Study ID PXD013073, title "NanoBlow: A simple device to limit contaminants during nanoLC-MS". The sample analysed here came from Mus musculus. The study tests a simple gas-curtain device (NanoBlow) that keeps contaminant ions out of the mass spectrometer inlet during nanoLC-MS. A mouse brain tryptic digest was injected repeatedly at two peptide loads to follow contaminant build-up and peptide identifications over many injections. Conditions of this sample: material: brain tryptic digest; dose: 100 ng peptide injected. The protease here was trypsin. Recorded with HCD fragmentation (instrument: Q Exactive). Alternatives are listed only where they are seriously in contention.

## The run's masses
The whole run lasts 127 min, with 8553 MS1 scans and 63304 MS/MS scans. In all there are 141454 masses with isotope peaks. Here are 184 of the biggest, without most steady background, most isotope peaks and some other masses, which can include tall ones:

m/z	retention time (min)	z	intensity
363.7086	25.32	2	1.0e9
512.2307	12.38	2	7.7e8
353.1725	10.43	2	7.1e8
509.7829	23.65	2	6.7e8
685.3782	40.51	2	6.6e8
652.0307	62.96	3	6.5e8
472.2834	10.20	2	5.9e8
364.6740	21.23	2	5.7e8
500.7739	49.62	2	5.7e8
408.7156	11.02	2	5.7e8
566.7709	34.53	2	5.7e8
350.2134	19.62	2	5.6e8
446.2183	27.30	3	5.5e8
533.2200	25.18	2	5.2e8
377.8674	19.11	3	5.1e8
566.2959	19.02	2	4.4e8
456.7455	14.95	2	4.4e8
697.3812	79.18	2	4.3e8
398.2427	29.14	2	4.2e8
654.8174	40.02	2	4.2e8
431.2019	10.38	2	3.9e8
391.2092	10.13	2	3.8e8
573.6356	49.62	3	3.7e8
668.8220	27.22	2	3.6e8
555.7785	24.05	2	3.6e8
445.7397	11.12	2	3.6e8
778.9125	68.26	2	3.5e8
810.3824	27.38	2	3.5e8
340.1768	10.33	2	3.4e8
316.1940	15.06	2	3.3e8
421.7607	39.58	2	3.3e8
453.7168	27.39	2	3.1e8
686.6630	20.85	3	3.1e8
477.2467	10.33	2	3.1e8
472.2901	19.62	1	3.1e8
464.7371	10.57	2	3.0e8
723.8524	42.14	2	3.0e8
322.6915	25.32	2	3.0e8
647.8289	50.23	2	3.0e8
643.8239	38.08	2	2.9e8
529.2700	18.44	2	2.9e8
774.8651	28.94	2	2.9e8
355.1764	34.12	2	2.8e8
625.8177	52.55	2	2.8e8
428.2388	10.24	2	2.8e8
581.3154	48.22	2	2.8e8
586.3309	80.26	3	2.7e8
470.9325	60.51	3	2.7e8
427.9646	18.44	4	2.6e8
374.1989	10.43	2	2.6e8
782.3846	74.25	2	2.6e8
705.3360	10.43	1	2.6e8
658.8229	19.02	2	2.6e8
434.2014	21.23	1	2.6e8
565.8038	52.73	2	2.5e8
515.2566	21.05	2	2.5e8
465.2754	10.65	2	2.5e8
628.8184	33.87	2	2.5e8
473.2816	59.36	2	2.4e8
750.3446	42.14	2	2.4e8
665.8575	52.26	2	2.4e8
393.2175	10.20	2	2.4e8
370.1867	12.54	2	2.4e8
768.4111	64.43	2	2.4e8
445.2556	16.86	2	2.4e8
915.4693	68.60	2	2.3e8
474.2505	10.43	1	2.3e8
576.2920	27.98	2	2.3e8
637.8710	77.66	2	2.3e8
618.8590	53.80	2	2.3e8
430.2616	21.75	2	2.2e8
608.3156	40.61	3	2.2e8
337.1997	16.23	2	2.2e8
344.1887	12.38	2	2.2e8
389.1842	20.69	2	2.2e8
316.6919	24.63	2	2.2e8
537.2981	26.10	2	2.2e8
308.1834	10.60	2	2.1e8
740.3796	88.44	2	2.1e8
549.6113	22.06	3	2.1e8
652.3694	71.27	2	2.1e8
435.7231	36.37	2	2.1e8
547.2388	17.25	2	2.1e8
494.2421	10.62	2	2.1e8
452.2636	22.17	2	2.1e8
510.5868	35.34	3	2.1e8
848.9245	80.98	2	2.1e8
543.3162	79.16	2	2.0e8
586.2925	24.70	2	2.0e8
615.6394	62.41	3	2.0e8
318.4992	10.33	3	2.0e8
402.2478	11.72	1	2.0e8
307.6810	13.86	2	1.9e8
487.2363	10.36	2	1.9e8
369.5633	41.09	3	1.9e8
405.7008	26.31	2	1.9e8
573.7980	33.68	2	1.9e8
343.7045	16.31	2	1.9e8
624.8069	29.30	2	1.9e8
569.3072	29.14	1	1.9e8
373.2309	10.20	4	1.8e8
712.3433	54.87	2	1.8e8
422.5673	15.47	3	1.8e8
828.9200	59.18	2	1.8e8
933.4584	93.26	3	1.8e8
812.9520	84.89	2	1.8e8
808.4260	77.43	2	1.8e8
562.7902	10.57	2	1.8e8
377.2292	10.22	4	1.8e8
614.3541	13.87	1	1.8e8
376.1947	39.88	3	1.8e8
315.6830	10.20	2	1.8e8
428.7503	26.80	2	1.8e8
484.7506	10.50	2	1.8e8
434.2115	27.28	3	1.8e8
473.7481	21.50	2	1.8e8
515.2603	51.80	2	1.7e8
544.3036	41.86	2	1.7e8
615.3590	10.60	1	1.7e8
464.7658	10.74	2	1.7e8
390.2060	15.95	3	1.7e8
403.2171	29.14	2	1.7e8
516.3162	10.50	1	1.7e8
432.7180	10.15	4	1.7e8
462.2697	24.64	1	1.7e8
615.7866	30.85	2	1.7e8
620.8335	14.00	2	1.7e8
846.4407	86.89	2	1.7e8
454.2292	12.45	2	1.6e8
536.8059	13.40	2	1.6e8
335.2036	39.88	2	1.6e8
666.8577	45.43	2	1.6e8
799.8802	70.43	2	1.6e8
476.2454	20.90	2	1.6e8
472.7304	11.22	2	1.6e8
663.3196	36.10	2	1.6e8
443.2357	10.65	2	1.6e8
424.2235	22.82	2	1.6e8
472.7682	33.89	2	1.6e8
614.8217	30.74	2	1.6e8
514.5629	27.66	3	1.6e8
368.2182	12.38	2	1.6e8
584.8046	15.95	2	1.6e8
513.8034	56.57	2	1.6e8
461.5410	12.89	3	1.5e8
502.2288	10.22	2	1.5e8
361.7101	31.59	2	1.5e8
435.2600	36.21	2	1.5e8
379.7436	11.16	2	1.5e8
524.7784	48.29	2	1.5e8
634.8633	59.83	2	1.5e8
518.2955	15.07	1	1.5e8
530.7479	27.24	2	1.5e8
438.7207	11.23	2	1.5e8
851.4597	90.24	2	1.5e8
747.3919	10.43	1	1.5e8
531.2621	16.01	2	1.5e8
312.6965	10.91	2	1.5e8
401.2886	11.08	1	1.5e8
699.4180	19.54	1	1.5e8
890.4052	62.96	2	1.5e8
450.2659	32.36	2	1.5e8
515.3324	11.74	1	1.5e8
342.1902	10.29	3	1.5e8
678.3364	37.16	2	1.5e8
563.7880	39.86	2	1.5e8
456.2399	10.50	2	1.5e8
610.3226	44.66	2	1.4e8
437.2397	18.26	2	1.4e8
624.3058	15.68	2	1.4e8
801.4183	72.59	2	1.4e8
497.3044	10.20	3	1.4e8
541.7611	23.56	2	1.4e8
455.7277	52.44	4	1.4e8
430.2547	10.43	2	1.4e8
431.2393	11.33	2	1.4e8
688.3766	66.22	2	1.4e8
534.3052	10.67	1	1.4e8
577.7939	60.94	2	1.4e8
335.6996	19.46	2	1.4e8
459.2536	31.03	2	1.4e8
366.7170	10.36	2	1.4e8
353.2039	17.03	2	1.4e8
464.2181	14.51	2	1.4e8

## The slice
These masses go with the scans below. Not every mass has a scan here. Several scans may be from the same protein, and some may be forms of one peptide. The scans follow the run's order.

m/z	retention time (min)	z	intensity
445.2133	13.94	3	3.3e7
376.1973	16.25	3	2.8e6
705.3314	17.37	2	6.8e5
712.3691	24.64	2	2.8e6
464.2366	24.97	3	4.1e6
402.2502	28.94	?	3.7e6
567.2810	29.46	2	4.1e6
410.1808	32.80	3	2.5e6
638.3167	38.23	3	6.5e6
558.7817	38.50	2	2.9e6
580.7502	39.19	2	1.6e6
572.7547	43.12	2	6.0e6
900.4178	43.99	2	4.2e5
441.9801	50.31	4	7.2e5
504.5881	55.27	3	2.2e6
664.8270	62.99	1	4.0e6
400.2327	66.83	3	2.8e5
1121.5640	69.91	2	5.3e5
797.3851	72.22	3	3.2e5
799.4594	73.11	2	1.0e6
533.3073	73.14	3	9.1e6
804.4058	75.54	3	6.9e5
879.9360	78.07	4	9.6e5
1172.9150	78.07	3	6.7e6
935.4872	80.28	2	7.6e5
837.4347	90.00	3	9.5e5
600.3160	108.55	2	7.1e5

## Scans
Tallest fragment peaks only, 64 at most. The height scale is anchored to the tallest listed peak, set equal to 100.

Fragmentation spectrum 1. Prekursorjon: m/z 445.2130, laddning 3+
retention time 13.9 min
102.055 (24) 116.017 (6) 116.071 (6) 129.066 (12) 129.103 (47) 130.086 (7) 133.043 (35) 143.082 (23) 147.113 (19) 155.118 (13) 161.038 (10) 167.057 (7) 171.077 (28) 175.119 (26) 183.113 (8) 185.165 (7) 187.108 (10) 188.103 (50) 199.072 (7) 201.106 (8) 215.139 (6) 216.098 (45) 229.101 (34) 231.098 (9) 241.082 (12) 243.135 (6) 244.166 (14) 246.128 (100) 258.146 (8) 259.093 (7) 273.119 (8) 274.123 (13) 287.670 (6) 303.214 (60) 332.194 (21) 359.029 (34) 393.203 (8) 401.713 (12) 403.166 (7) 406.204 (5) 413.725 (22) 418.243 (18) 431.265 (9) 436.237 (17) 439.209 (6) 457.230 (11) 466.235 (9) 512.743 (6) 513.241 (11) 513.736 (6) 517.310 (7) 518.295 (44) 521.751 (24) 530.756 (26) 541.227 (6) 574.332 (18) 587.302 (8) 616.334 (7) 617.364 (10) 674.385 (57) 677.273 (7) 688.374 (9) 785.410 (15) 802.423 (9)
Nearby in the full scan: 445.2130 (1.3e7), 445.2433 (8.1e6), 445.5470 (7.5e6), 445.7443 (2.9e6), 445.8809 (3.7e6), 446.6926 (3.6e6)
Interpreted peaks:
| m/z | ion |
|---|---|
| 175.119 | y1 +R |
| 303.214 | y2 +K |
| 418.243 | y3 +D |
| 517.310 | y4 +V |
| 574.332 | y5 +G |
| 287.670 | y5++ |
| 688.374 | y6 +N |
| 802.423 | y7 +N |
| 401.713 | y7++ |
| 466.235 | y8++ +E |
| 530.756 | y9++ +E |
| 587.302 | y10++ +L |
| 274.123 | b2 +C(cam)L |
| 403.166 | b3 +E |
| 393.203 | y7-NH3++ |
| 457.230 | y8-H2O++ |
| 521.751 | y9-H2O++ |
| 133.043 | a1 |
| 246.128 | a2 |
| 439.209 | p-H2O+++ |
| 102.055 | imm. E |
Leading candidate: C(cam)LEENNGVDKR (tentative); alternatively C(cam)IEENNGVDKR (tentative)
The I/L forms fit the peaks equally well.
From: Excitatory amino acid transporter 1 (Slc1a3, P56564) (or a close relative)
Likely co-fragmented peptide: NTGVSVGQK (2+, m/z 445.25): y1 147.113, b2 216.098, b3 273.119, y3 332.194, y4 431.265, y5 518.295, y6 617.364, y7 674.385

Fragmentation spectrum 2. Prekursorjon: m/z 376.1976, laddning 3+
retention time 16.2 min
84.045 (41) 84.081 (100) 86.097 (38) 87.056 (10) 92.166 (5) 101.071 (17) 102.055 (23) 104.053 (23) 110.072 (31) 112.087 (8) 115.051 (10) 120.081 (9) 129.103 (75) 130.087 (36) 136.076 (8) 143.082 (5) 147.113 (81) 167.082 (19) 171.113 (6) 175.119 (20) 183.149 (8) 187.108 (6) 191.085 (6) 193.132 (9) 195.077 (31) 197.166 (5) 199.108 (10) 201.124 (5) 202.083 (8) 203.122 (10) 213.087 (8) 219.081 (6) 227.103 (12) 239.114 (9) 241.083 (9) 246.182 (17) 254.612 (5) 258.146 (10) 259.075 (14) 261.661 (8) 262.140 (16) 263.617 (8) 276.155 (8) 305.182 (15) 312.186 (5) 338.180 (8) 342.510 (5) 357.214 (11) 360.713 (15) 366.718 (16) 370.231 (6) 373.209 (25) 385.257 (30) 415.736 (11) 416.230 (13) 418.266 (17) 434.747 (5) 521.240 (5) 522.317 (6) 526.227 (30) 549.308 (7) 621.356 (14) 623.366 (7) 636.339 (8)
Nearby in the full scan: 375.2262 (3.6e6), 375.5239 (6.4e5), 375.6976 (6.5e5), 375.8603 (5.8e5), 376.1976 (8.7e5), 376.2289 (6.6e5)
Interpreted peaks:
| m/z | ion |
|---|---|
| 147.113 | y1 +K |
| 276.155 | y2 +E |
| 373.209 | y3 +P |
| 187.108 | y3++ |
| 370.231 | y6++ +RPL |
| 434.747 | y7++ +E |
| 129.103 | y1-H2O |
| 130.087 | y1-NH3 |
| 258.146 | y2-H2O |
| 241.083 | b2-H2O |
| 526.227 | b4-H2O |
| 263.617 | b4-H2O++ |
| 102.055 | a1 |
| 84.045 | imm. E-H2O |
| 84.081 | imm. K-NH3 |
| 86.097 | imm. L/I |
| 112.087 | imm. R-NH3 |
Leading candidate: EEERPLPEK (firm)
From: Potassium voltage-gated channel subfamily A member 1 (Kcna1, P16388)

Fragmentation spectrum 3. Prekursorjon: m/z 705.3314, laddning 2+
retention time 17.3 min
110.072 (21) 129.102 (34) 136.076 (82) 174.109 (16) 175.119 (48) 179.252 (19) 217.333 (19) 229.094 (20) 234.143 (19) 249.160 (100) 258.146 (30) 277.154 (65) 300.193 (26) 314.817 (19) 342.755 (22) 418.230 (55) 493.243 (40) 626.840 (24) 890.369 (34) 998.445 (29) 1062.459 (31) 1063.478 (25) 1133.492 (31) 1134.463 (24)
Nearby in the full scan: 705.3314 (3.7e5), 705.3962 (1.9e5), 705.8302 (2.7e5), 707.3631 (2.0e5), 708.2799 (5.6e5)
Interpreted peaks: no ion series assigned
Leading candidate: no reliable match

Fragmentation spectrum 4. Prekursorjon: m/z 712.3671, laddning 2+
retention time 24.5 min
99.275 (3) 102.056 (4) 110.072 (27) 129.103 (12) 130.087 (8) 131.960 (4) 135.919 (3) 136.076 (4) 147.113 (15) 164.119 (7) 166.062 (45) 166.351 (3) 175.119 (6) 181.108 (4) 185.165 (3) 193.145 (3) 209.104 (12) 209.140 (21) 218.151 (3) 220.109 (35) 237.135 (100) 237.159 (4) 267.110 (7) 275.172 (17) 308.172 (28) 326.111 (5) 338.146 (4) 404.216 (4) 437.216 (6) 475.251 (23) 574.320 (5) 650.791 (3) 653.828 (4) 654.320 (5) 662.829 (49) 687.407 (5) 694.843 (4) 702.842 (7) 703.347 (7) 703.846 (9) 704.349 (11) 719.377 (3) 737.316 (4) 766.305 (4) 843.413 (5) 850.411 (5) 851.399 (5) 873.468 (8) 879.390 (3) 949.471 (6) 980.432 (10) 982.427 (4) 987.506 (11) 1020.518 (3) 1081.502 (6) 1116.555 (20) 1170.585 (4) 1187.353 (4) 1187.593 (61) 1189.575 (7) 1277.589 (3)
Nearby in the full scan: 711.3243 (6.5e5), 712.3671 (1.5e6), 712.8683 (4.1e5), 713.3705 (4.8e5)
Interpreted peaks:
| m/z | ion |
|---|---|
| 147.113 | y1 +K |
| 218.151 | y2 +A |
| 275.172 | y3 +G |
| 404.216 | y4 +E |
| 475.251 | y5 +A |
| 574.320 | y6 +V |
| 687.407 | y7 +L |
| 873.468 | y9 +GE |
| 987.506 | y10 +N |
| 1116.555 | y11 +E |
| 1187.593 | y12 +A |
| 662.829 | y13++ +H |
| 237.135 | b2 +VH |
| 308.172 | b3 +A |
| 437.216 | b4 +E |
| 737.316 | b7 +NGE |
| 850.411 | b8 +L |
| 949.471 | b9 +V |
| 1020.518 | b10 +A |
| 129.103 | y1-H2O |
| 130.087 | y1-NH3 |
| 653.828 | y13-H2O++ |
| 654.320 | y13-NH3++ |
| 209.140 | a2 |
| 703.347 | p-H2O++ |
| 703.846 | p-NH3++ |
| 181.108 | int(HA-CO) |
| 209.104 | int(HA) |
| 338.146 | int(HAE) |
| 102.056 | imm. E |
| 110.072 | imm. H |
| 704.349 | p-NH3++ isotope |
Leading candidate: VHAENGELVAEGAK (firm)
From: Dihydropyrimidinase-related protein 5 (Dpysl5, Q9EQF6)

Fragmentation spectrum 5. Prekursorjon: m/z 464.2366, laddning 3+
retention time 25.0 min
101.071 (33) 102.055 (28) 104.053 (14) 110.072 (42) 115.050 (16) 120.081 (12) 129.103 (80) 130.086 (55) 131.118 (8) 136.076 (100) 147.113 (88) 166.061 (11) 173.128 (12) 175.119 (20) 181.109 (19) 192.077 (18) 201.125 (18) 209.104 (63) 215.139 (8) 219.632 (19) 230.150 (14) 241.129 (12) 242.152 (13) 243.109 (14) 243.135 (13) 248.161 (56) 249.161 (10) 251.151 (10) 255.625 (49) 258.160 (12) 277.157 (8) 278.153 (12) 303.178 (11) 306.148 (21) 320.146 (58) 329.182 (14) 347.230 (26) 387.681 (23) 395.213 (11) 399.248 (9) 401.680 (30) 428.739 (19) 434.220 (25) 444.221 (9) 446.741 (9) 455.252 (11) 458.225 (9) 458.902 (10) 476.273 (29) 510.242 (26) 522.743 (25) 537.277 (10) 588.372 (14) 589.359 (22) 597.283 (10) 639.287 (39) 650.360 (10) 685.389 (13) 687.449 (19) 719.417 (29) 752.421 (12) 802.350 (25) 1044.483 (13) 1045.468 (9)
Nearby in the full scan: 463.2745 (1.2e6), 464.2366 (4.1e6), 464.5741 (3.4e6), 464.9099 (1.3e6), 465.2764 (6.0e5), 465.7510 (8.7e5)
Interpreted peaks:
| m/z | ion |
|---|---|
| 147.113 | y1 +K |
| 248.161 | y2 +T |
| 347.230 | y3 +V |
| 476.273 | y4 +E |
| 589.359 | y5 +L |
| 752.421 | y6 +Y |
| 258.160 | b2 +TR |
| 395.213 | b3 +H |
| 510.242 | b4 +D |
| 255.625 | b4++ |
| 639.287 | b5 +E |
| 320.146 | b5++ |
| 802.350 | b6 +Y |
| 401.680 | b6++ |
| 458.225 | b7++ +L |
| 1044.483 | b8 +E |
| 522.743 | b8++ |
| 129.103 | y1-H2O |
| 130.086 | y1-NH3 |
| 230.150 | y2-H2O |
| 241.129 | b2-NH3 |
| 173.128 | int(VT-CO) |
| 201.125 | int(VT) |
| 215.139 | int(LE-CO) |
| 243.135 | int(LE) |
| 249.161 | int(YL-CO) |
| 277.157 | int(YL) |
| 102.055 | imm. E |
| 110.072 | imm. H |
| 136.076 | imm. Y |
Leading candidate: TRHDEYLEVTK (firm)
From: Microtubule-associated protein 1A (Map1a, Q9QYR6)

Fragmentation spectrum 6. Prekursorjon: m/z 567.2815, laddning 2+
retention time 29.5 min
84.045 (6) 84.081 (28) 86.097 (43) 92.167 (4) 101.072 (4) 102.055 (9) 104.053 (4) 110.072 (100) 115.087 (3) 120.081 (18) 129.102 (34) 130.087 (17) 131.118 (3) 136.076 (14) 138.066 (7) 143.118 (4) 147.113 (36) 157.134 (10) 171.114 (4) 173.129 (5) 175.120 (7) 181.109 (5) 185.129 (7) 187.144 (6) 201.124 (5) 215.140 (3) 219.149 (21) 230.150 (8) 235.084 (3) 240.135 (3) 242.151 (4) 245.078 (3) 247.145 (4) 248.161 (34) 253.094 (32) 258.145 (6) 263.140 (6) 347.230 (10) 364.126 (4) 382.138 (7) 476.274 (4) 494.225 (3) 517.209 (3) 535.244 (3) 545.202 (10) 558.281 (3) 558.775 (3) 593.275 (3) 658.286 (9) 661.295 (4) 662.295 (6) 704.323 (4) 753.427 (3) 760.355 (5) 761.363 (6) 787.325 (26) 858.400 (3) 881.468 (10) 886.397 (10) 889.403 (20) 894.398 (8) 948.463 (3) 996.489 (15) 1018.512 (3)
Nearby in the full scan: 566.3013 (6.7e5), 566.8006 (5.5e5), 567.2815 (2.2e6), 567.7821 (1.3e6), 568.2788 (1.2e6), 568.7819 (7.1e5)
Relative to scan 5, this peptide measures about 257.14 Da lighter. Shared peaks include scan 5's y1, y2, y3 and y4. Shifted by that mass: that scan's b5 to 382.138 (b3 here), b6 to 545.202 (b4 here), b8 to 787.325 (b6 here).
Interpreted peaks:
| m/z | ion |
|---|---|
| 147.113 | y1 +K |
| 248.161 | y2 +T |
| 347.230 | y3 +V |
| 476.274 | y4 +E |
| 881.468 | y7 +EYL |
| 996.489 | y8 +D |
| 253.094 | b2 +HD |
| 382.138 | b3 +E |
| 545.202 | b4 +Y |
| 658.286 | b5 +L |
| 787.325 | b6 +E |
| 886.397 | b7 +V |
| 494.225 | b8++ +T |
| 129.102 | y1-H2O |
| 130.087 | y1-NH3 |
| 230.150 | y2-H2O |
| 235.084 | b2-H2O |
| 364.126 | b3-H2O |
| 517.209 | a4 |
| 858.400 | a7 |
| 558.281 | p-H2O++ |
| 173.129 | int(VT-CO) |
| 201.124 | int(VT) |
| 245.078 | int(DE) |
| 535.244 | int(EYLE) |
| 84.045 | imm. E-H2O |
| 84.081 | imm. K-NH3 |
| 86.097 | imm. L/I |
| 102.055 | imm. E |
| 110.072 | imm. H |
| 136.076 | imm. Y |
Leading candidate: HDEYLEVTK (firm)
From: Microtubule-associated protein 1A (Map1a, Q9QYR6)

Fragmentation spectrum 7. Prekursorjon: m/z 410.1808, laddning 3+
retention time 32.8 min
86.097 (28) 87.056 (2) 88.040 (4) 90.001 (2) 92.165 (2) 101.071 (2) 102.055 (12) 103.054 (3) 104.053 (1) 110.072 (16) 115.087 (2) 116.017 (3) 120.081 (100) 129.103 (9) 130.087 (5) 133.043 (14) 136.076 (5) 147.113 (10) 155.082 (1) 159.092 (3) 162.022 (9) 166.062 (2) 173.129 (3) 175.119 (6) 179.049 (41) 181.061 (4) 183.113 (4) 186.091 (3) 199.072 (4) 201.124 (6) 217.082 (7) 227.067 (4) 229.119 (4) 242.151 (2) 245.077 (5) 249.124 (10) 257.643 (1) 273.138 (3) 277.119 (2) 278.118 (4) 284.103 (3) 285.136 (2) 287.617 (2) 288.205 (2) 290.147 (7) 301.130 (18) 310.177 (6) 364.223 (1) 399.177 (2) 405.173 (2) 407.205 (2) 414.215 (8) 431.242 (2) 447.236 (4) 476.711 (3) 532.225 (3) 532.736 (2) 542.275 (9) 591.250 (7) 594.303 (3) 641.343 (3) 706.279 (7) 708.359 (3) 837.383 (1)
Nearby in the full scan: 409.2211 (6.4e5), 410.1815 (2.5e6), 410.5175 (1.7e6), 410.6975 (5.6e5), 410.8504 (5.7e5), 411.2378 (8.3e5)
Interpreted peaks:
| m/z | ion |
|---|---|
| 147.113 | y1 +K |
| 310.177 | y2 +Y |
| 447.236 | y3 +H |
| 594.303 | y4 +F |
| 837.383 | y6 +EN |
| 476.711 | y7++ +D |
| 277.119 | b2 +FE |
| 129.103 | y1-H2O |
| 130.087 | y1-NH3 |
| 532.225 | y8-H2O++ |
| 249.124 | a2 |
| 399.177 | int(NFH) |
| 87.056 | imm. N |
| 88.040 | imm. D |
| 102.055 | imm. E |
| 110.072 | imm. H |
| 120.081 | imm. F |
| 136.076 | imm. Y |
Leading candidate: FEDENFHYK (firm)
From: Peptidyl-prolyl cis-trans isomerase D (Ppid, Q9CR16)

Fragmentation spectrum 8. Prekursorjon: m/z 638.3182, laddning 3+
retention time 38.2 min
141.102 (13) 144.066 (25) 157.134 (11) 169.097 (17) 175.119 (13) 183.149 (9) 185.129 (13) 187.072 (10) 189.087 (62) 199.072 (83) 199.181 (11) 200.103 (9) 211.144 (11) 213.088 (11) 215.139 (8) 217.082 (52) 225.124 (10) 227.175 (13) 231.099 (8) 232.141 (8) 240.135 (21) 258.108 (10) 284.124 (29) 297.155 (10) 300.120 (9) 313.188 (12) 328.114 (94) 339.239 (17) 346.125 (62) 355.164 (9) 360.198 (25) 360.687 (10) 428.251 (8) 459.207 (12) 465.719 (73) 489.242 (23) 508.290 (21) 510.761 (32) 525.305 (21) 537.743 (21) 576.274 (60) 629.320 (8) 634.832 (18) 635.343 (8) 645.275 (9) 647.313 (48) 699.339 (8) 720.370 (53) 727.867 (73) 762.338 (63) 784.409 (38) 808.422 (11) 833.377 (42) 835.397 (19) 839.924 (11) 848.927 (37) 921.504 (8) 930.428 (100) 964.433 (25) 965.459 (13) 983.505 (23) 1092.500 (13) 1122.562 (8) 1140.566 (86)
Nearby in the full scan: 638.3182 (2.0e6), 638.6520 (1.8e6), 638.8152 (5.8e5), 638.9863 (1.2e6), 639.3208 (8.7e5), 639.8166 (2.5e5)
Interpreted peaks:
| m/z | ion |
|---|---|
| 175.119 | y1 +R |
| 232.141 | y2 +G |
| 360.198 | y3 +Q |
| 489.242 | y4 +E |
| 576.274 | y5 +S |
| 647.313 | y6 +A |
| 762.338 | y7 +D |
| 833.377 | y8 +A |
| 930.428 | y9 +P |
| 465.719 | y9++ |
| 1140.566 | y11 +PL |
| 634.832 | y12++ +K |
| 727.867 | y14++ +GE |
| 784.409 | y15++ +L |
| 848.927 | y16++ +E |
| 217.082 | b2 +DT |
| 346.125 | b3 +E |
| 459.207 | b4 +L |
| 645.275 | b6 +GE |
| 983.505 | b9 +KPL |
| 1122.562 | y11-H2O |
| 839.924 | y16-H2O++ |
| 199.072 | b2-H2O |
| 328.114 | b3-H2O |
| 189.087 | a2 |
| 141.102 | int(PA-CO) |
| 169.097 | int(PA) |
| 183.149 | int(PL-CO) |
| 187.072 | int(GE) |
| 211.144 | int(PL) |
| 213.088 | int(TE-H2O) |
| 231.099 | int(TE) |
| 258.108 | int(EQ) |
| 284.124 | int(PAD) |
| 339.239 | int(KPL) |
| 355.164 | int(PADA) |
| 428.251 | int(LGEK) |
Leading candidate: DTELGEKPLPADASEQGR (firm)
From: Microtubule-associated protein 1A (Map1a, Q9QYR6)

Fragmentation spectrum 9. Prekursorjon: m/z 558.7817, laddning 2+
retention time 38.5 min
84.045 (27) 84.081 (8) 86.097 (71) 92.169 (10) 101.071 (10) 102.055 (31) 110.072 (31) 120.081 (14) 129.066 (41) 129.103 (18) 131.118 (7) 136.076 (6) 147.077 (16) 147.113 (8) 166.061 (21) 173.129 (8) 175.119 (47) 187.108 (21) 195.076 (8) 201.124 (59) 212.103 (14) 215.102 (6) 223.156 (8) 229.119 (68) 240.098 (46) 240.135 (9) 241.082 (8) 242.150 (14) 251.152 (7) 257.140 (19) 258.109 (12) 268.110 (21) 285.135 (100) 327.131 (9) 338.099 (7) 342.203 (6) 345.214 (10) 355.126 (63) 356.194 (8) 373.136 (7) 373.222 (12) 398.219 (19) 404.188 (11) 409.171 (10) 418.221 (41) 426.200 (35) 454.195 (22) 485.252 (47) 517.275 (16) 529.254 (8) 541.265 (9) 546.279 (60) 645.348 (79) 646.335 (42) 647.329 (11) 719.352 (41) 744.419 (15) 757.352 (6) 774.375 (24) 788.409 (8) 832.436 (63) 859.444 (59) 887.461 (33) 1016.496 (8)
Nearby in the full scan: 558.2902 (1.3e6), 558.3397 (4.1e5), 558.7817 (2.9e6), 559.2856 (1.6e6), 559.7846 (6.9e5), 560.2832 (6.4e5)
Interpreted peaks:
| m/z | ion |
|---|---|
| 175.119 | y1 +R |
| 418.221 | y3 +GW |
| 546.279 | y4 +Q |
| 645.348 | y5 +V |
| 744.419 | y6 +V |
| 859.444 | y7 +D |
| 258.109 | b2 +EQ |
| 373.136 | b3 +D |
| 529.254 | y4-NH3 |
| 485.252 | y8-H2O++ |
| 240.098 | b2-H2O |
| 241.082 | b2-NH3 |
| 355.126 | b3-H2O |
| 454.195 | b4-H2O |
| 102.055 | a1 |
| 84.045 | imm. E-H2O |
| 101.071 | imm. Q |
Leading candidate: EQDVVQGWR (firm)
From: Microtubule-associated protein 1A (Map1a, Q9QYR6)

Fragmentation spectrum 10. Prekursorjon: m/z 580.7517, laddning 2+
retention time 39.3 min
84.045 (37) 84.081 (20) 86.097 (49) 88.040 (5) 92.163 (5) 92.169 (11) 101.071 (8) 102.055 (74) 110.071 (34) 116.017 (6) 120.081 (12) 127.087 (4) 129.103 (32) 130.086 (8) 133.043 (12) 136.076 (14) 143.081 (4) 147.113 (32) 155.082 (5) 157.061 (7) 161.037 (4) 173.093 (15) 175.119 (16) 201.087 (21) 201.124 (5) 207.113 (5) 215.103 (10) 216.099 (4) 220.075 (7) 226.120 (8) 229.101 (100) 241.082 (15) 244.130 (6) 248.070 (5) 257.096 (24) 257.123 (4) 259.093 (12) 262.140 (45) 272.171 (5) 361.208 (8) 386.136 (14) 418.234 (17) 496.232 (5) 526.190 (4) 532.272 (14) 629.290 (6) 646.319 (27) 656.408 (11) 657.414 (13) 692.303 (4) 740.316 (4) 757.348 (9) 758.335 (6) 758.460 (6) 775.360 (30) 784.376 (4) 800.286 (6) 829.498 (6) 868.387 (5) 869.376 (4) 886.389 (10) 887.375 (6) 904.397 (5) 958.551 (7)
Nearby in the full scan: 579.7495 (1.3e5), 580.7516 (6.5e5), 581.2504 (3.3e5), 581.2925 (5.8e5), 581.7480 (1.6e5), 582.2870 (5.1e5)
Interpreted peaks:
| m/z | ion |
|---|---|
| 147.113 | y1 +K |
| 262.140 | y2 +D |
| 361.208 | y3 +V |
| 418.234 | y4 +G |
| 532.272 | y5 +N |
| 646.319 | y6 +N |
| 775.360 | y7 +E |
| 904.397 | y8 +E |
| 257.096 | b2 +C(pyrocam)L |
| 386.136 | b3 +E |
| 800.286 | b7 |
| 129.103 | y1-H2O |
| 130.086 | y1-NH3 |
| 244.130 | y2-H2O |
| 629.290 | y6-NH3 |
| 757.348 | y7-H2O |
| 758.335 | y7-NH3 |
| 886.389 | y8-H2O |
| 887.375 | y8-NH3 |
| 116.017 | a1 |
| 229.101 | a2 |
| 215.103 | int(VD) |
| 241.082 | int(EE-H2O) |
| 259.093 | int(EE) |
| 84.045 | imm. E-H2O |
| 84.081 | imm. K-NH3 |
| 86.097 | imm. L/I |
| 88.040 | imm. D |
| 102.055 | imm. E |
Leading candidate: C(pyrocam)LEENNGVDK (tentative); alternatively C(pyrocam)IEENNGVDK (speculative)
The I/L forms fit the peaks equally well.
From: Excitatory amino acid transporter 1 (Slc1a3, P56564) (or a close relative), if the peptide is right

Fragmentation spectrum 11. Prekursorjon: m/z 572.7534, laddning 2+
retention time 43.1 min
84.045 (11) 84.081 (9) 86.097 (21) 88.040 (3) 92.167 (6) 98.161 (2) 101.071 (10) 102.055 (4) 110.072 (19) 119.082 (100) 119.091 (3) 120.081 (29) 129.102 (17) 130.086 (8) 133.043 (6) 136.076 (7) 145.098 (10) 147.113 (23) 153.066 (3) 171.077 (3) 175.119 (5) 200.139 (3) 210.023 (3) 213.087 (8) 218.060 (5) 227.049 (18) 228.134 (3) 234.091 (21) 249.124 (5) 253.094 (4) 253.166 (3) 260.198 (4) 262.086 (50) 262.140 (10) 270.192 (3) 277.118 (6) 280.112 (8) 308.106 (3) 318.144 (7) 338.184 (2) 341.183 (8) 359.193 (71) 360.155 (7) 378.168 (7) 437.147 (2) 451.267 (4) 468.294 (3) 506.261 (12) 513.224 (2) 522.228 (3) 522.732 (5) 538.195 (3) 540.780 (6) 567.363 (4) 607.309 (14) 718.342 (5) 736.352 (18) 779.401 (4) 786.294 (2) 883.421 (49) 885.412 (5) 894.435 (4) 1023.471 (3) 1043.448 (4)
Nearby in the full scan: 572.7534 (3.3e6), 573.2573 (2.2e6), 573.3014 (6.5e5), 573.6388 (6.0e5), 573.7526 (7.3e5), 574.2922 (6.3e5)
Interpreted peaks:
| m/z | ion |
|---|---|
| 147.113 | y1 +K |
| 262.140 | y2 +D |
| 359.193 | y3 +P |
| 506.261 | y4 +F |
| 607.309 | y5 +T |
| 736.352 | y6 +E |
| 883.421 | y7 +F |
| 1043.448 | y8 +C(cam) |
| 522.228 | y8++ |
| 262.086 | b2 +TC(cam) |
| 538.195 | b4 +FE |
| 129.102 | y1-H2O |
| 130.086 | y1-NH3 |
| 341.183 | y3-H2O |
| 718.342 | y6-H2O |
| 513.224 | y8-H2O++ |
| 234.091 | a2 |
| 213.087 | int(PD) |
| 249.124 | int(TF) |
| 277.118 | int(FE) |
| 280.112 | int(C(cam)F-CO) |
| 308.106 | int(C(cam)F) |
| 360.155 | int(FPD) |
| 378.168 | int(FET) |
| 437.147 | int(C(cam)FE) |
| 84.045 | imm. E-H2O |
| 84.081 | imm. K-NH3 |
| 88.040 | imm. D |
| 102.055 | imm. E |
| 120.081 | imm. F |
| 133.043 | imm. C(cam) |
Leading candidate: TC(cam)FETFPDK (firm)
From: Glycogen phosphorylase, brain form (Pygb, Q8CI94)
Likely co-fragmented peptide: IRPTVQEDGGDVIYR (3+, m/z 573.31): y1 175.119, b2 270.192, y2 338.184, y3 451.267, b4 468.294, b5 567.363, y7 779.401, y8 894.435, y9 1023.471

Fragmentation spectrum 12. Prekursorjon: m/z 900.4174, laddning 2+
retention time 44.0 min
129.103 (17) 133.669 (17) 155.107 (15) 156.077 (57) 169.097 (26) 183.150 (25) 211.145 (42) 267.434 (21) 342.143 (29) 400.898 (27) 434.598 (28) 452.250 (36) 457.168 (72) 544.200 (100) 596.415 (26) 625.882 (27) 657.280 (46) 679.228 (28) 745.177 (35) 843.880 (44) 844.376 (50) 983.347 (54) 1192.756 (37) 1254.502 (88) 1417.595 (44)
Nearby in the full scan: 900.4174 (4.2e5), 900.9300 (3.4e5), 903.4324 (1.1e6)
Interpreted peaks:
| m/z | ion |
|---|---|
| 156.077 | y1 +H |
| 342.143 | y3 +GE |
| 457.168 | y4 +D |
| 544.200 | y5 +S |
| 657.280 | y6 +I |
| 1417.595 | y14 |
| 843.880 | y17++ +PAT |
| 211.145 | b2 +LP |
| 452.250 | b5-H2O |
| 183.150 | a2 |
| 169.097 | int(PA) |
| 844.376 | y17++ isotope |
Leading candidate: LPATSAESESAVISDGEH (good)
From: Hydroxymethylglutaryl-CoA synthase, cytoplasmic (Hmgcs1, Q8JZK9) (or a close relative)

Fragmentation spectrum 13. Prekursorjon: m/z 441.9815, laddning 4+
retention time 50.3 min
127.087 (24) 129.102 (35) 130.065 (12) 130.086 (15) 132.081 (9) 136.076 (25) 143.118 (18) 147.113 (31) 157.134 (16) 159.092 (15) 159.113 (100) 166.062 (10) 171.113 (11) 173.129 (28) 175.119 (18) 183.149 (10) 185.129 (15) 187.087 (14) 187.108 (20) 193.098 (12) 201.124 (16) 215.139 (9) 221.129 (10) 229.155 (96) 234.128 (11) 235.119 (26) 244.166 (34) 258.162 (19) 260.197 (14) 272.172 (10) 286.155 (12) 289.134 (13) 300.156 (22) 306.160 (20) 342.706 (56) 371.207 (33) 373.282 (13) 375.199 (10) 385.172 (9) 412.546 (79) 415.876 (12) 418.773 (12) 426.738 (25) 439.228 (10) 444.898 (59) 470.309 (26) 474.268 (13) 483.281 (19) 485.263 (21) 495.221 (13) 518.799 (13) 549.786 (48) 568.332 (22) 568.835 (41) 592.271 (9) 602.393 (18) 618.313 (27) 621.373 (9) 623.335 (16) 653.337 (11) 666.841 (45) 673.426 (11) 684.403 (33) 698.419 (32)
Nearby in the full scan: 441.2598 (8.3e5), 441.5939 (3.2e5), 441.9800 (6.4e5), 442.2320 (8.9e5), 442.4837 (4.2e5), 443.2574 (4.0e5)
Interpreted peaks:
| m/z | ion |
|---|---|
| 175.119 | y1 +R |
| 272.172 | y2 +P |
| 371.207 | y7++ |
| 485.263 | y9++ +LD |
| 549.786 | y10++ +E |
| 618.313 | y11++ +H |
| 412.546 | y11+++ |
| 666.841 | y12++ +P |
| 444.898 | y12+++ |
| 286.155 | b2 +VW |
| 258.162 | a2 |
| 495.221 | int(HELD) |
| 592.271 | int(PHELD) |
| 159.092 | imm. W |
Leading candidate: VWFPHELDGQGARPR (firm)
From: Microtubule-associated protein 1A (Map1a, Q9QYR6)

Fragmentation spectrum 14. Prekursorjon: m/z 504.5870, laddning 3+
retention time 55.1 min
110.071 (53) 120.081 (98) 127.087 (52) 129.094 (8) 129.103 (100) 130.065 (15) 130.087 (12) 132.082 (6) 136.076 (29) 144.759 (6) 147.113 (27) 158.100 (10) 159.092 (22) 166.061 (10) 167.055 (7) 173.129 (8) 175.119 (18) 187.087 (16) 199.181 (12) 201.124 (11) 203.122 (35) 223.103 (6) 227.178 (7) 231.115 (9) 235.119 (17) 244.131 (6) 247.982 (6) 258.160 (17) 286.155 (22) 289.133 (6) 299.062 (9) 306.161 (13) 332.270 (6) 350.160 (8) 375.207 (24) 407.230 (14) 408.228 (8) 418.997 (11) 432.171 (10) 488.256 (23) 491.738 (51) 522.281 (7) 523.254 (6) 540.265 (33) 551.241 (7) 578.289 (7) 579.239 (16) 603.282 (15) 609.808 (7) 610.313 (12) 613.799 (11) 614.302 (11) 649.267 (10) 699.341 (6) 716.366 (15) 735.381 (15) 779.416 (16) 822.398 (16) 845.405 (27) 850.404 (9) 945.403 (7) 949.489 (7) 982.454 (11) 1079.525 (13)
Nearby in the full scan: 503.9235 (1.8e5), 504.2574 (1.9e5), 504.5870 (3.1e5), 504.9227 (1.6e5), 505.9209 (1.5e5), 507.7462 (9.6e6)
Compared with scan 13, this peptide measures about 253.16 Da lighter. Shared peaks include that scan's b2 and y1. Moved by the same mass, divided by the ion's charge: that scan's y11++ to 491.738 (y9++ here), y12++ to 540.265 (y10++ here).
Interpreted peaks:
| m/z | ion |
|---|---|
| 175.119 | y1 +R |
| 488.256 | y5 |
| 603.282 | y6 +D |
| 716.366 | y7 +L |
| 845.405 | y8 +E |
| 982.454 | y9 +H |
| 491.738 | y9++ |
| 1079.525 | y10 +P |
| 540.265 | y10++ |
| 613.799 | y11++ +F |
| 286.155 | b2 +VW |
| 699.341 | y7-NH3 |
| 258.160 | a2 |
| 110.071 | imm. H |
| 120.081 | imm. F |
| 159.092 | imm. W |
| 614.302 | y11++ isotope |
Leading candidate: VWFPHELDGQGAR (firm)
From: Microtubule-associated protein 1A (Map1a, Q9QYR6)

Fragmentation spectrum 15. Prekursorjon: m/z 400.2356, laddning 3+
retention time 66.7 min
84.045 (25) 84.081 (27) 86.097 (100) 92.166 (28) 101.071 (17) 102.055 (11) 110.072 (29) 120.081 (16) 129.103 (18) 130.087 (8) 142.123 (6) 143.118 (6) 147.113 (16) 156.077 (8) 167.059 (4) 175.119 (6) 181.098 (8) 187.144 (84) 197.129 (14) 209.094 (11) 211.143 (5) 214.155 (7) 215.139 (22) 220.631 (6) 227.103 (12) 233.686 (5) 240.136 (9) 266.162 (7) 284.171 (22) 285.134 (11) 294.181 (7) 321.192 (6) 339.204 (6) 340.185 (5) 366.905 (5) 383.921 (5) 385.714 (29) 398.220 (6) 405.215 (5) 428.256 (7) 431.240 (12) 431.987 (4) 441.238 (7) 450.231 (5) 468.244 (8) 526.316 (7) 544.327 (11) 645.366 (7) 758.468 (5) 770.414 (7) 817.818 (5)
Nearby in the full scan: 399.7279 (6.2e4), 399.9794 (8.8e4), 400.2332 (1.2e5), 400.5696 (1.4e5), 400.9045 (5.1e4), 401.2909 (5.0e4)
Interpreted peaks:
| m/z | ion |
|---|---|
| 147.113 | y1 +K |
| 284.171 | y2 +H |
| 431.240 | y3 +F |
| 544.327 | y4 +L |
| 645.366 | y5 +T |
| 758.468 | y6 +L |
| 428.256 | y7++ +P |
| 215.139 | b2 +TI |
| 441.238 | b4 +EP |
| 129.103 | y1-H2O |
| 130.087 | y1-NH3 |
| 266.162 | y2-H2O |
| 526.316 | y4-H2O |
| 197.129 | b2-H2O |
| 187.144 | a2 |
| 209.094 | int(EP-H2O) |
| 211.143 | int(PL) |
| 227.103 | int(EP) |
| 285.134 | int(FH) |
| 340.185 | int(IEP) |
| 398.220 | int(LFH) |
| 84.045 | imm. E-H2O |
| 84.081 | imm. K-NH3 |
| 86.097 | imm. L/I |
| 102.055 | imm. E |
| 110.072 | imm. H |
| 120.081 | imm. F |
Leading candidate: TIEPLTLFHK (firm)
From: Microtubule-associated protein 1A (Map1a, Q9QYR6)

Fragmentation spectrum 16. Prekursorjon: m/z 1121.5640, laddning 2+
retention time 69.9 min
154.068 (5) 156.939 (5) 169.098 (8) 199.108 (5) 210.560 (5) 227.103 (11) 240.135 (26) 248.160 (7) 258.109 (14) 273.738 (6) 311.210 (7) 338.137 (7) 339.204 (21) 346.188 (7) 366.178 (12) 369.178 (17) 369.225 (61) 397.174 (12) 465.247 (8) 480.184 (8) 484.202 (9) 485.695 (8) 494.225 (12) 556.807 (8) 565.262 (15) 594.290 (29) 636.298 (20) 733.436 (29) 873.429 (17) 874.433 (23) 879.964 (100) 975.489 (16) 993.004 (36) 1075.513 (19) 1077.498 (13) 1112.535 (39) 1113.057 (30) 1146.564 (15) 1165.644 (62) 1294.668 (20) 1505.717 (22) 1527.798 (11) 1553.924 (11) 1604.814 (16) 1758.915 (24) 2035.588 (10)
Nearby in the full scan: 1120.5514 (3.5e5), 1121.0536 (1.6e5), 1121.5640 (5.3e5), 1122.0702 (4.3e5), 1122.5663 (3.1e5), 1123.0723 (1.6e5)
Interpreted peaks:
| m/z | ion |
|---|---|
| 369.225 | y3 +PPR |
| 733.436 | y7 |
| 1165.644 | y11 |
| 1294.668 | y12 +E |
| 1604.814 | y15 +PNV |
| 1758.915 | y17 +PG |
| 879.964 | y17++ |
| 993.004 | y19++ +PE |
| 258.109 | b2 +QE |
| 484.202 | b4 +PE |
| 1077.498 | b10 |
| 338.137 | b3-NH3 |
| 1112.535 | p-H2O++ |
| 1113.057 | p-NH3++ |
| 169.098 | int(PA) |
| 199.108 | int(TP) |
| 227.103 | int(EP) |
| 366.178 | int(PGPN) |
| 465.247 | int(PGPNV) |
| 594.290 | int(PGPNVE) |
Leading candidate: QEPEPGPNVEPSFTPPAVPPR (good)
From: Microtubule-associated protein 1A (Map1a, Q9QYR6)

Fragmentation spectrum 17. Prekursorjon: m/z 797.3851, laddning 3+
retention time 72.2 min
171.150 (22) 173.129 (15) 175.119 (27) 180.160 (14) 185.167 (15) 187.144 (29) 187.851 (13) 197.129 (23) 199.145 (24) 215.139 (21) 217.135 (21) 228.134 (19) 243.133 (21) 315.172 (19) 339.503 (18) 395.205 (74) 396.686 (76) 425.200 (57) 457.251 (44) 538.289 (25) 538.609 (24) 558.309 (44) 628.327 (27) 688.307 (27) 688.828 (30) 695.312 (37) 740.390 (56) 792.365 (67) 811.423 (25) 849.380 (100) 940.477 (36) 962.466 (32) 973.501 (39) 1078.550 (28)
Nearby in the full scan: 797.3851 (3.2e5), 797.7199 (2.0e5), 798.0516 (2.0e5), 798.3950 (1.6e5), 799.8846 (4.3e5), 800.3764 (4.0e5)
Interpreted peaks:
| m/z | ion |
|---|---|
| 395.205 | y4 |
| 695.312 | y7 +GNE |
| 792.365 | y8 +P |
| 396.686 | y8++ |
| 849.380 | y9 +G |
| 425.200 | y9++ |
| 962.466 | y10 +L |
| 740.390 | b7 |
| 811.423 | b8 +A |
| 940.477 | b9 +E |
| 217.135 | a2 |
| 215.139 | int(LE-CO) |
| 243.133 | int(LE) |
Leading candidate: FPPGLEVAEQSSGELGPGNEPAAH (good)
From: Microtubule-associated protein 1A (Map1a, Q9QYR6)

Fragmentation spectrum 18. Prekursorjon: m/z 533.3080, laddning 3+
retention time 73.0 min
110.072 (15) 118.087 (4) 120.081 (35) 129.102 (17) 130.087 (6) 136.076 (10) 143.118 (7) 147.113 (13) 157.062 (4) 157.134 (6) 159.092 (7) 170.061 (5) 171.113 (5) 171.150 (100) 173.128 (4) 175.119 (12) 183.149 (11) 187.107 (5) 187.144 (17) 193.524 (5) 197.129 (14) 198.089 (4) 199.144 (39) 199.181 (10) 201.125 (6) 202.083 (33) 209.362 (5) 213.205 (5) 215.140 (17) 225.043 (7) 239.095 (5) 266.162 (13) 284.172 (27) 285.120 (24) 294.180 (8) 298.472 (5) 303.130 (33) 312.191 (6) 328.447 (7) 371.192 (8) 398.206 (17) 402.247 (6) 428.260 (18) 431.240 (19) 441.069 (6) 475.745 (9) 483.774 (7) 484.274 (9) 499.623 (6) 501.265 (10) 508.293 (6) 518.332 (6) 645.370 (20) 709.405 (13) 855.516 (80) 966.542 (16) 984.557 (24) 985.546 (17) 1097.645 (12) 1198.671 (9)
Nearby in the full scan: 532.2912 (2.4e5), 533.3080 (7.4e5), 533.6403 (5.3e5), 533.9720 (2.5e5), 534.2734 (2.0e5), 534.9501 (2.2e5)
Relative to scan 15, this peptide measures about 399.22 Da heavier. Recurring here: scan 15's y1, y2, y3, y5 and y7++.
Interpreted peaks:
| m/z | ion |
|---|---|
| 147.113 | y1 +K |
| 284.172 | y2 +H |
| 431.240 | y3 +F |
| 645.370 | y5 +TL |
| 855.516 | y7 +PL |
| 428.260 | y7++ |
| 984.557 | y8 +E |
| 1097.645 | y9 +I |
| 1198.671 | y10 +T |
| 199.144 | b2 +VV |
| 501.265 | b5 +SNT |
| 129.102 | y1-H2O |
| 130.087 | y1-NH3 |
| 266.162 | y2-H2O |
| 966.542 | y8-H2O |
| 483.774 | y8-H2O++ |
| 484.274 | y8-NH3++ |
| 171.150 | a2 |
| 187.107 | int(VS) |
| 187.144 | int(TI-CO) |
| 197.129 | int(TI-H2O) |
| 202.083 | int(SN) |
| 215.140 | int(TI) |
| 285.120 | int(SNT-H2O) |
| 294.180 | int(PLT-H2O) |
| 303.130 | int(SNT) |
| 312.191 | int(PLT) |
| 709.405 | int(PLTLFH) |
| 110.072 | imm. H |
| 120.081 | imm. F |
Leading candidate: VVSNTIEPLTLFHK (firm)
From: Microtubule-associated protein 1A (Map1a, Q9QYR6)

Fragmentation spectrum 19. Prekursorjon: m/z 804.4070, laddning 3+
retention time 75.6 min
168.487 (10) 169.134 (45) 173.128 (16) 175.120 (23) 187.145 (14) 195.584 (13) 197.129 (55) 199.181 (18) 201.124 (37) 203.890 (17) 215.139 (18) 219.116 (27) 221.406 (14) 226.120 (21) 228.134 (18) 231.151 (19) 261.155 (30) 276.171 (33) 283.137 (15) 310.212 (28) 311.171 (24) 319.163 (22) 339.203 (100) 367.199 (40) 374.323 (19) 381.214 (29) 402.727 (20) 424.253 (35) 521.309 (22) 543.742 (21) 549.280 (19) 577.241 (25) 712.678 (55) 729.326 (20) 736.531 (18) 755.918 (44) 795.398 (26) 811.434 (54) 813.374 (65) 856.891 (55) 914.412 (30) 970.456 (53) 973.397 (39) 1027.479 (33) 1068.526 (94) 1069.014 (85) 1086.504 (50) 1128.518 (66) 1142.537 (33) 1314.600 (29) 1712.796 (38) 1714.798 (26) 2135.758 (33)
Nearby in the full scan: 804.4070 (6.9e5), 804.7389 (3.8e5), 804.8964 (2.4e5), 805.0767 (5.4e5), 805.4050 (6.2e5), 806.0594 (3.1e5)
Interpreted peaks:
| m/z | ion |
|---|---|
| 319.163 | y3 +GDK |
| 577.241 | y5 +EE |
| 813.374 | y7 +HV |
| 973.397 | y8 +C(cam) |
| 1086.504 | y9 +I |
| 543.742 | y9++ |
| 1314.600 | y11 +EV |
| 1712.796 | y15 |
| 856.891 | y15++ |
| 970.456 | y17++ +LN |
| 1068.526 | y19++ +PV |
| 712.678 | y19+++ |
| 276.171 | b2 +KF |
| 228.134 | b4-NH3++ |
| 310.212 | int(PVL) |
| 424.253 | int(PVLN) |
| 521.309 | int(PVLNP) |
Leading candidate: KFPVLNPATEEVIC(cam)HVEEGDK (good)
From: Aldehyde dehydrogenase 1A1 (Aldh1a1, P24549) (or a close relative)

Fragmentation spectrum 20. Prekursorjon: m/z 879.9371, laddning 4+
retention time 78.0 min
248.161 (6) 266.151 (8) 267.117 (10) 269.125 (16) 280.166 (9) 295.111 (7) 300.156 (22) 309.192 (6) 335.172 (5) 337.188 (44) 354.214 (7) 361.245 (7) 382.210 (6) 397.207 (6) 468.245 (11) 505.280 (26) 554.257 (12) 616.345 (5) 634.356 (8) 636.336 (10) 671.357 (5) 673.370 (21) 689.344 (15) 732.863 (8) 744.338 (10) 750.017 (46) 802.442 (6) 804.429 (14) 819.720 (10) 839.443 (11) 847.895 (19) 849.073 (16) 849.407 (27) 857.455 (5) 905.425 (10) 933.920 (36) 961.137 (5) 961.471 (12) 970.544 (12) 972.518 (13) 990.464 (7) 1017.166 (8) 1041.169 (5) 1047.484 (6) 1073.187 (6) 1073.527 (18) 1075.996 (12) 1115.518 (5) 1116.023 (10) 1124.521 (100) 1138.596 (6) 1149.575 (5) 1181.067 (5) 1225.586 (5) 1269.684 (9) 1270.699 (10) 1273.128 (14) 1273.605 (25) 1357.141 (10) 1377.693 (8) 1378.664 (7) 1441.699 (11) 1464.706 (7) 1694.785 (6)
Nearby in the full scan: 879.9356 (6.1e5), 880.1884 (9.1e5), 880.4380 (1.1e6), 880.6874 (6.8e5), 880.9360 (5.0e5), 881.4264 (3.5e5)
Interpreted peaks:
| m/z | ion |
|---|---|
| 248.161 | y2 +TK |
| 361.245 | y3 +L |
| 1694.785 | y15 |
| 847.895 | y15++ |
| 933.920 | y17++ +GD |
| 990.464 | y18++ +L |
| 1047.484 | y19++ +N |
| 1075.996 | y20++ +G |
| 1124.521 | y21++ +P |
| 750.017 | y21+++ |
| 1181.067 | y22++ +L |
| 849.073 | y24+++ +PS |
| 1357.141 | y26++ +PA |
| 961.137 | y28+++ +PA |
| 1017.166 | y30+++ +PA |
| 1073.187 | y32+++ +PA |
| 300.156 | b3 +DLA |
| 397.207 | b4 +P |
| 468.245 | b5 +A |
| 636.336 | b7 +PA |
| 804.429 | b9 +PA |
| 972.518 | b11 +PA |
| 1269.684 | b14 +PSL |
| 1115.518 | y21-H2O++ |
| 1138.596 | b13-H2O |
| 266.151 | int(PAP) |
| 269.125 | int(PGN) |
| 337.188 | int(APAP) |
| 382.210 | int(LPGN) |
| 505.280 | int(PAPAPA) |
| 554.257 | int(PGNLGD) |
| 849.407 | y24+++ isotope |
| 961.471 | y28+++ isotope |
| 1073.527 | y32+++ isotope |
| 1116.023 | y21-H2O++ isotope |
| 1270.699 | b14 isotope |
Leading candidate: DLAPAPAPAPAPSLPGNLGDGTLSC(cam)RPEC(cam)SGELTK (good)
From: Microtubule-associated protein 1A (Map1a, Q9QYR6)

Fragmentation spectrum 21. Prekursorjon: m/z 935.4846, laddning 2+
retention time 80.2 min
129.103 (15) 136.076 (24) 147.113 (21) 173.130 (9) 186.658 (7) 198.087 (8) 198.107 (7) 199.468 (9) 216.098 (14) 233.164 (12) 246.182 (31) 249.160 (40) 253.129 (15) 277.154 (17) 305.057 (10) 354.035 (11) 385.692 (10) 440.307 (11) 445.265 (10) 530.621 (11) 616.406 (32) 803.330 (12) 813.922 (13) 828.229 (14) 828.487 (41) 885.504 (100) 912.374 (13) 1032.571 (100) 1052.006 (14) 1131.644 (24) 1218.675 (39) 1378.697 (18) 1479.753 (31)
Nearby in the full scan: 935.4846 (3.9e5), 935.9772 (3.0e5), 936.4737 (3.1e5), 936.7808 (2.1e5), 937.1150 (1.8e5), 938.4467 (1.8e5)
Interpreted peaks:
| m/z | ion |
|---|---|
| 147.113 | y1 +K |
| 246.182 | y2 +V |
| 616.406 | y6 |
| 828.487 | y8 +PD |
| 885.504 | y9 +G |
| 1032.571 | y10 +F |
| 1131.644 | y11 +V |
| 1218.675 | y12 +S |
| 1378.697 | y13 +C(cam) |
| 1479.753 | y14 +T |
| 277.154 | b2 +LY |
| 129.103 | y1-H2O |
| 249.160 | a2 |
| 198.087 | int(NT-H2O) |
| 216.098 | int(NT) |
| 136.076 | imm. Y |
Leading candidate: LYNTC(cam)SVFGPDGSLLVK (firm)
From: Omega-amidase NIT2 (Nit2, Q9JHW2)

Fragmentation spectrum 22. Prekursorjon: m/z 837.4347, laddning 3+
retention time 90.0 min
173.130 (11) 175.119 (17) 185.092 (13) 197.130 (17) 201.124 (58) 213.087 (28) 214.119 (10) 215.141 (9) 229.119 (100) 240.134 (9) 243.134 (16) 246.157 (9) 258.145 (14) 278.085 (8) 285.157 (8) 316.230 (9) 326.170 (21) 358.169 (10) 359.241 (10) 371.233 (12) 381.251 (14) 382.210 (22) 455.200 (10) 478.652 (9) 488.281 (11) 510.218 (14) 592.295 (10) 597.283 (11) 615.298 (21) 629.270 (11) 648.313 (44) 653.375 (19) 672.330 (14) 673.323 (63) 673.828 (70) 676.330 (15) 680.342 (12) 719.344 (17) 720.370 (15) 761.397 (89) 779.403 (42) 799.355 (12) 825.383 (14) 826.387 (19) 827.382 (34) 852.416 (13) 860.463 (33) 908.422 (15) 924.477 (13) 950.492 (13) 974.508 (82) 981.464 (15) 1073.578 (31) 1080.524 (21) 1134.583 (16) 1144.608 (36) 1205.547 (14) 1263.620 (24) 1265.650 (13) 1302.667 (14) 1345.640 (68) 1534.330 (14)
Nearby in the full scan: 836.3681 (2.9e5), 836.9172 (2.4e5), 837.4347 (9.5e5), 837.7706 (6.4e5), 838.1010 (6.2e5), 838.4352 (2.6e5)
Interpreted peaks:
| m/z | ion |
|---|---|
| 175.119 | y1 +R |
| 246.157 | y2 +A |
| 359.241 | y3 +L |
| 488.281 | y4 +E |
| 648.313 | y5 +C(cam) |
| 761.397 | y6 +I |
| 860.463 | y7 +V |
| 974.508 | y8 +N |
| 1073.578 | y9 +V |
| 1144.608 | y10 +A |
| 1302.667 | y12 +SA |
| 258.145 | b2 +EK |
| 371.233 | b3 +L |
| 615.298 | b5 +ED |
| 827.382 | b7 +PD |
| 981.464 | b9 +PG |
| 1080.524 | b10 +V |
| 719.344 | b14++ |
| 240.134 | b2-H2O |
| 597.283 | b5-H2O |
| 285.157 | int(GVQ) |
| 382.210 | int(PGVQ) |
Leading candidate: EKLEDPDPGVQSAAVNVIC(cam)ELAR (firm)
From: AP-3 complex subunit delta-1 (Ap3d1, O54774)

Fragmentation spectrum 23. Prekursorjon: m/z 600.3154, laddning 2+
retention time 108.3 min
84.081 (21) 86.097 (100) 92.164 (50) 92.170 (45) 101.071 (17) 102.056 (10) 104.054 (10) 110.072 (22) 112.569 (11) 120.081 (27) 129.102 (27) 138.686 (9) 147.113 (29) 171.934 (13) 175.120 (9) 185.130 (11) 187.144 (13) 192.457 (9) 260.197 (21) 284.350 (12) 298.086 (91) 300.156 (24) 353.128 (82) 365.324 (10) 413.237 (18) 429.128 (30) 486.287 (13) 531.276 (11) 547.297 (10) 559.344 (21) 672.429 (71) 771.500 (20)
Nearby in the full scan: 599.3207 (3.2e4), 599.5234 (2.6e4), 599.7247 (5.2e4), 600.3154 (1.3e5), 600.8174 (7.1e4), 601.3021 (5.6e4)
Interpreted peaks: no ion series assigned
Leading candidate: no peptide assigned

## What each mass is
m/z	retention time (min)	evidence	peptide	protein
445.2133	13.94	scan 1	C(cam)LEENNGVDKR (I or L uncertain)	Slc1a3 (or a close relative)
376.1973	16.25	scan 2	EEERPLPEK	Kcna1
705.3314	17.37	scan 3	unassigned	-
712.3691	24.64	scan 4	VHAENGELVAEGAK	Dpysl5
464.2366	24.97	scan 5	TRHDEYLEVTK	Map1a
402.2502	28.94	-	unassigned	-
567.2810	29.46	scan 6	HDEYLEVTK	Map1a
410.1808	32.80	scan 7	FEDENFHYK	Ppid
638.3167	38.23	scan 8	DTELGEKPLPADASEQGR	Map1a
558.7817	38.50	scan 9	EQDVVQGWR	Map1a
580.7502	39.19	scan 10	C(pyrocam)LEENNGVDK (only a guess)	Slc1a3 (or a close relative), if the peptide is right
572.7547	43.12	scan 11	TC(cam)FETFPDK	Pygb
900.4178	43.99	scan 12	LPATSAESESAVISDGEH	Hmgcs1 (or a close relative)
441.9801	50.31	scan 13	VWFPHELDGQGARPR	Map1a
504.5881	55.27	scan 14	VWFPHELDGQGAR	Map1a
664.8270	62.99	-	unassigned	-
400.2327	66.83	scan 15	TIEPLTLFHK	Map1a
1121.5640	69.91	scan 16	QEPEPGPNVEPSFTPPAVPPR	Map1a
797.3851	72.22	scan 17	FPPGLEVAEQSSGELGPGNEPAAH	Map1a
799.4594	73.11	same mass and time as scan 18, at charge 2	VVSNTIEPLTLFHK	Map1a
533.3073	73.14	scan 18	VVSNTIEPLTLFHK	Map1a
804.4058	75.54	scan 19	KFPVLNPATEEVIC(cam)HVEEGDK	Aldh1a1 (or a close relative)
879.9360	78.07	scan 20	DLAPAPAPAPAPSLPGNLGDGTLSC(cam)RPEC(cam)SGELTK	Map1a
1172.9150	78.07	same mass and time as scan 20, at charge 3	DLAPAPAPAPAPSLPGNLGDGTLSC(cam)RPEC(cam)SGELTK	Map1a
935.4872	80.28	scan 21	LYNTC(cam)SVFGPDGSLLVK	Nit2
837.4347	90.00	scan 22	EKLEDPDPGVQSAAVNVIC(cam)ELAR	Ap3d1
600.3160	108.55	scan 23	unassigned	-

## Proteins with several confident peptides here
- Scans 5, 6, 8, 9, 13, 14, 15, 16, 17, 18 and 20: 11 peptides of Microtubule-associated protein 1A (Map1a, Q9QYR6). These scans cover residues 179-192, 551-568, 1623-1631, 1678-1692, 2018-2038, 2186-2196, 2249-2272 and 2289-2323 of its 2776 residues.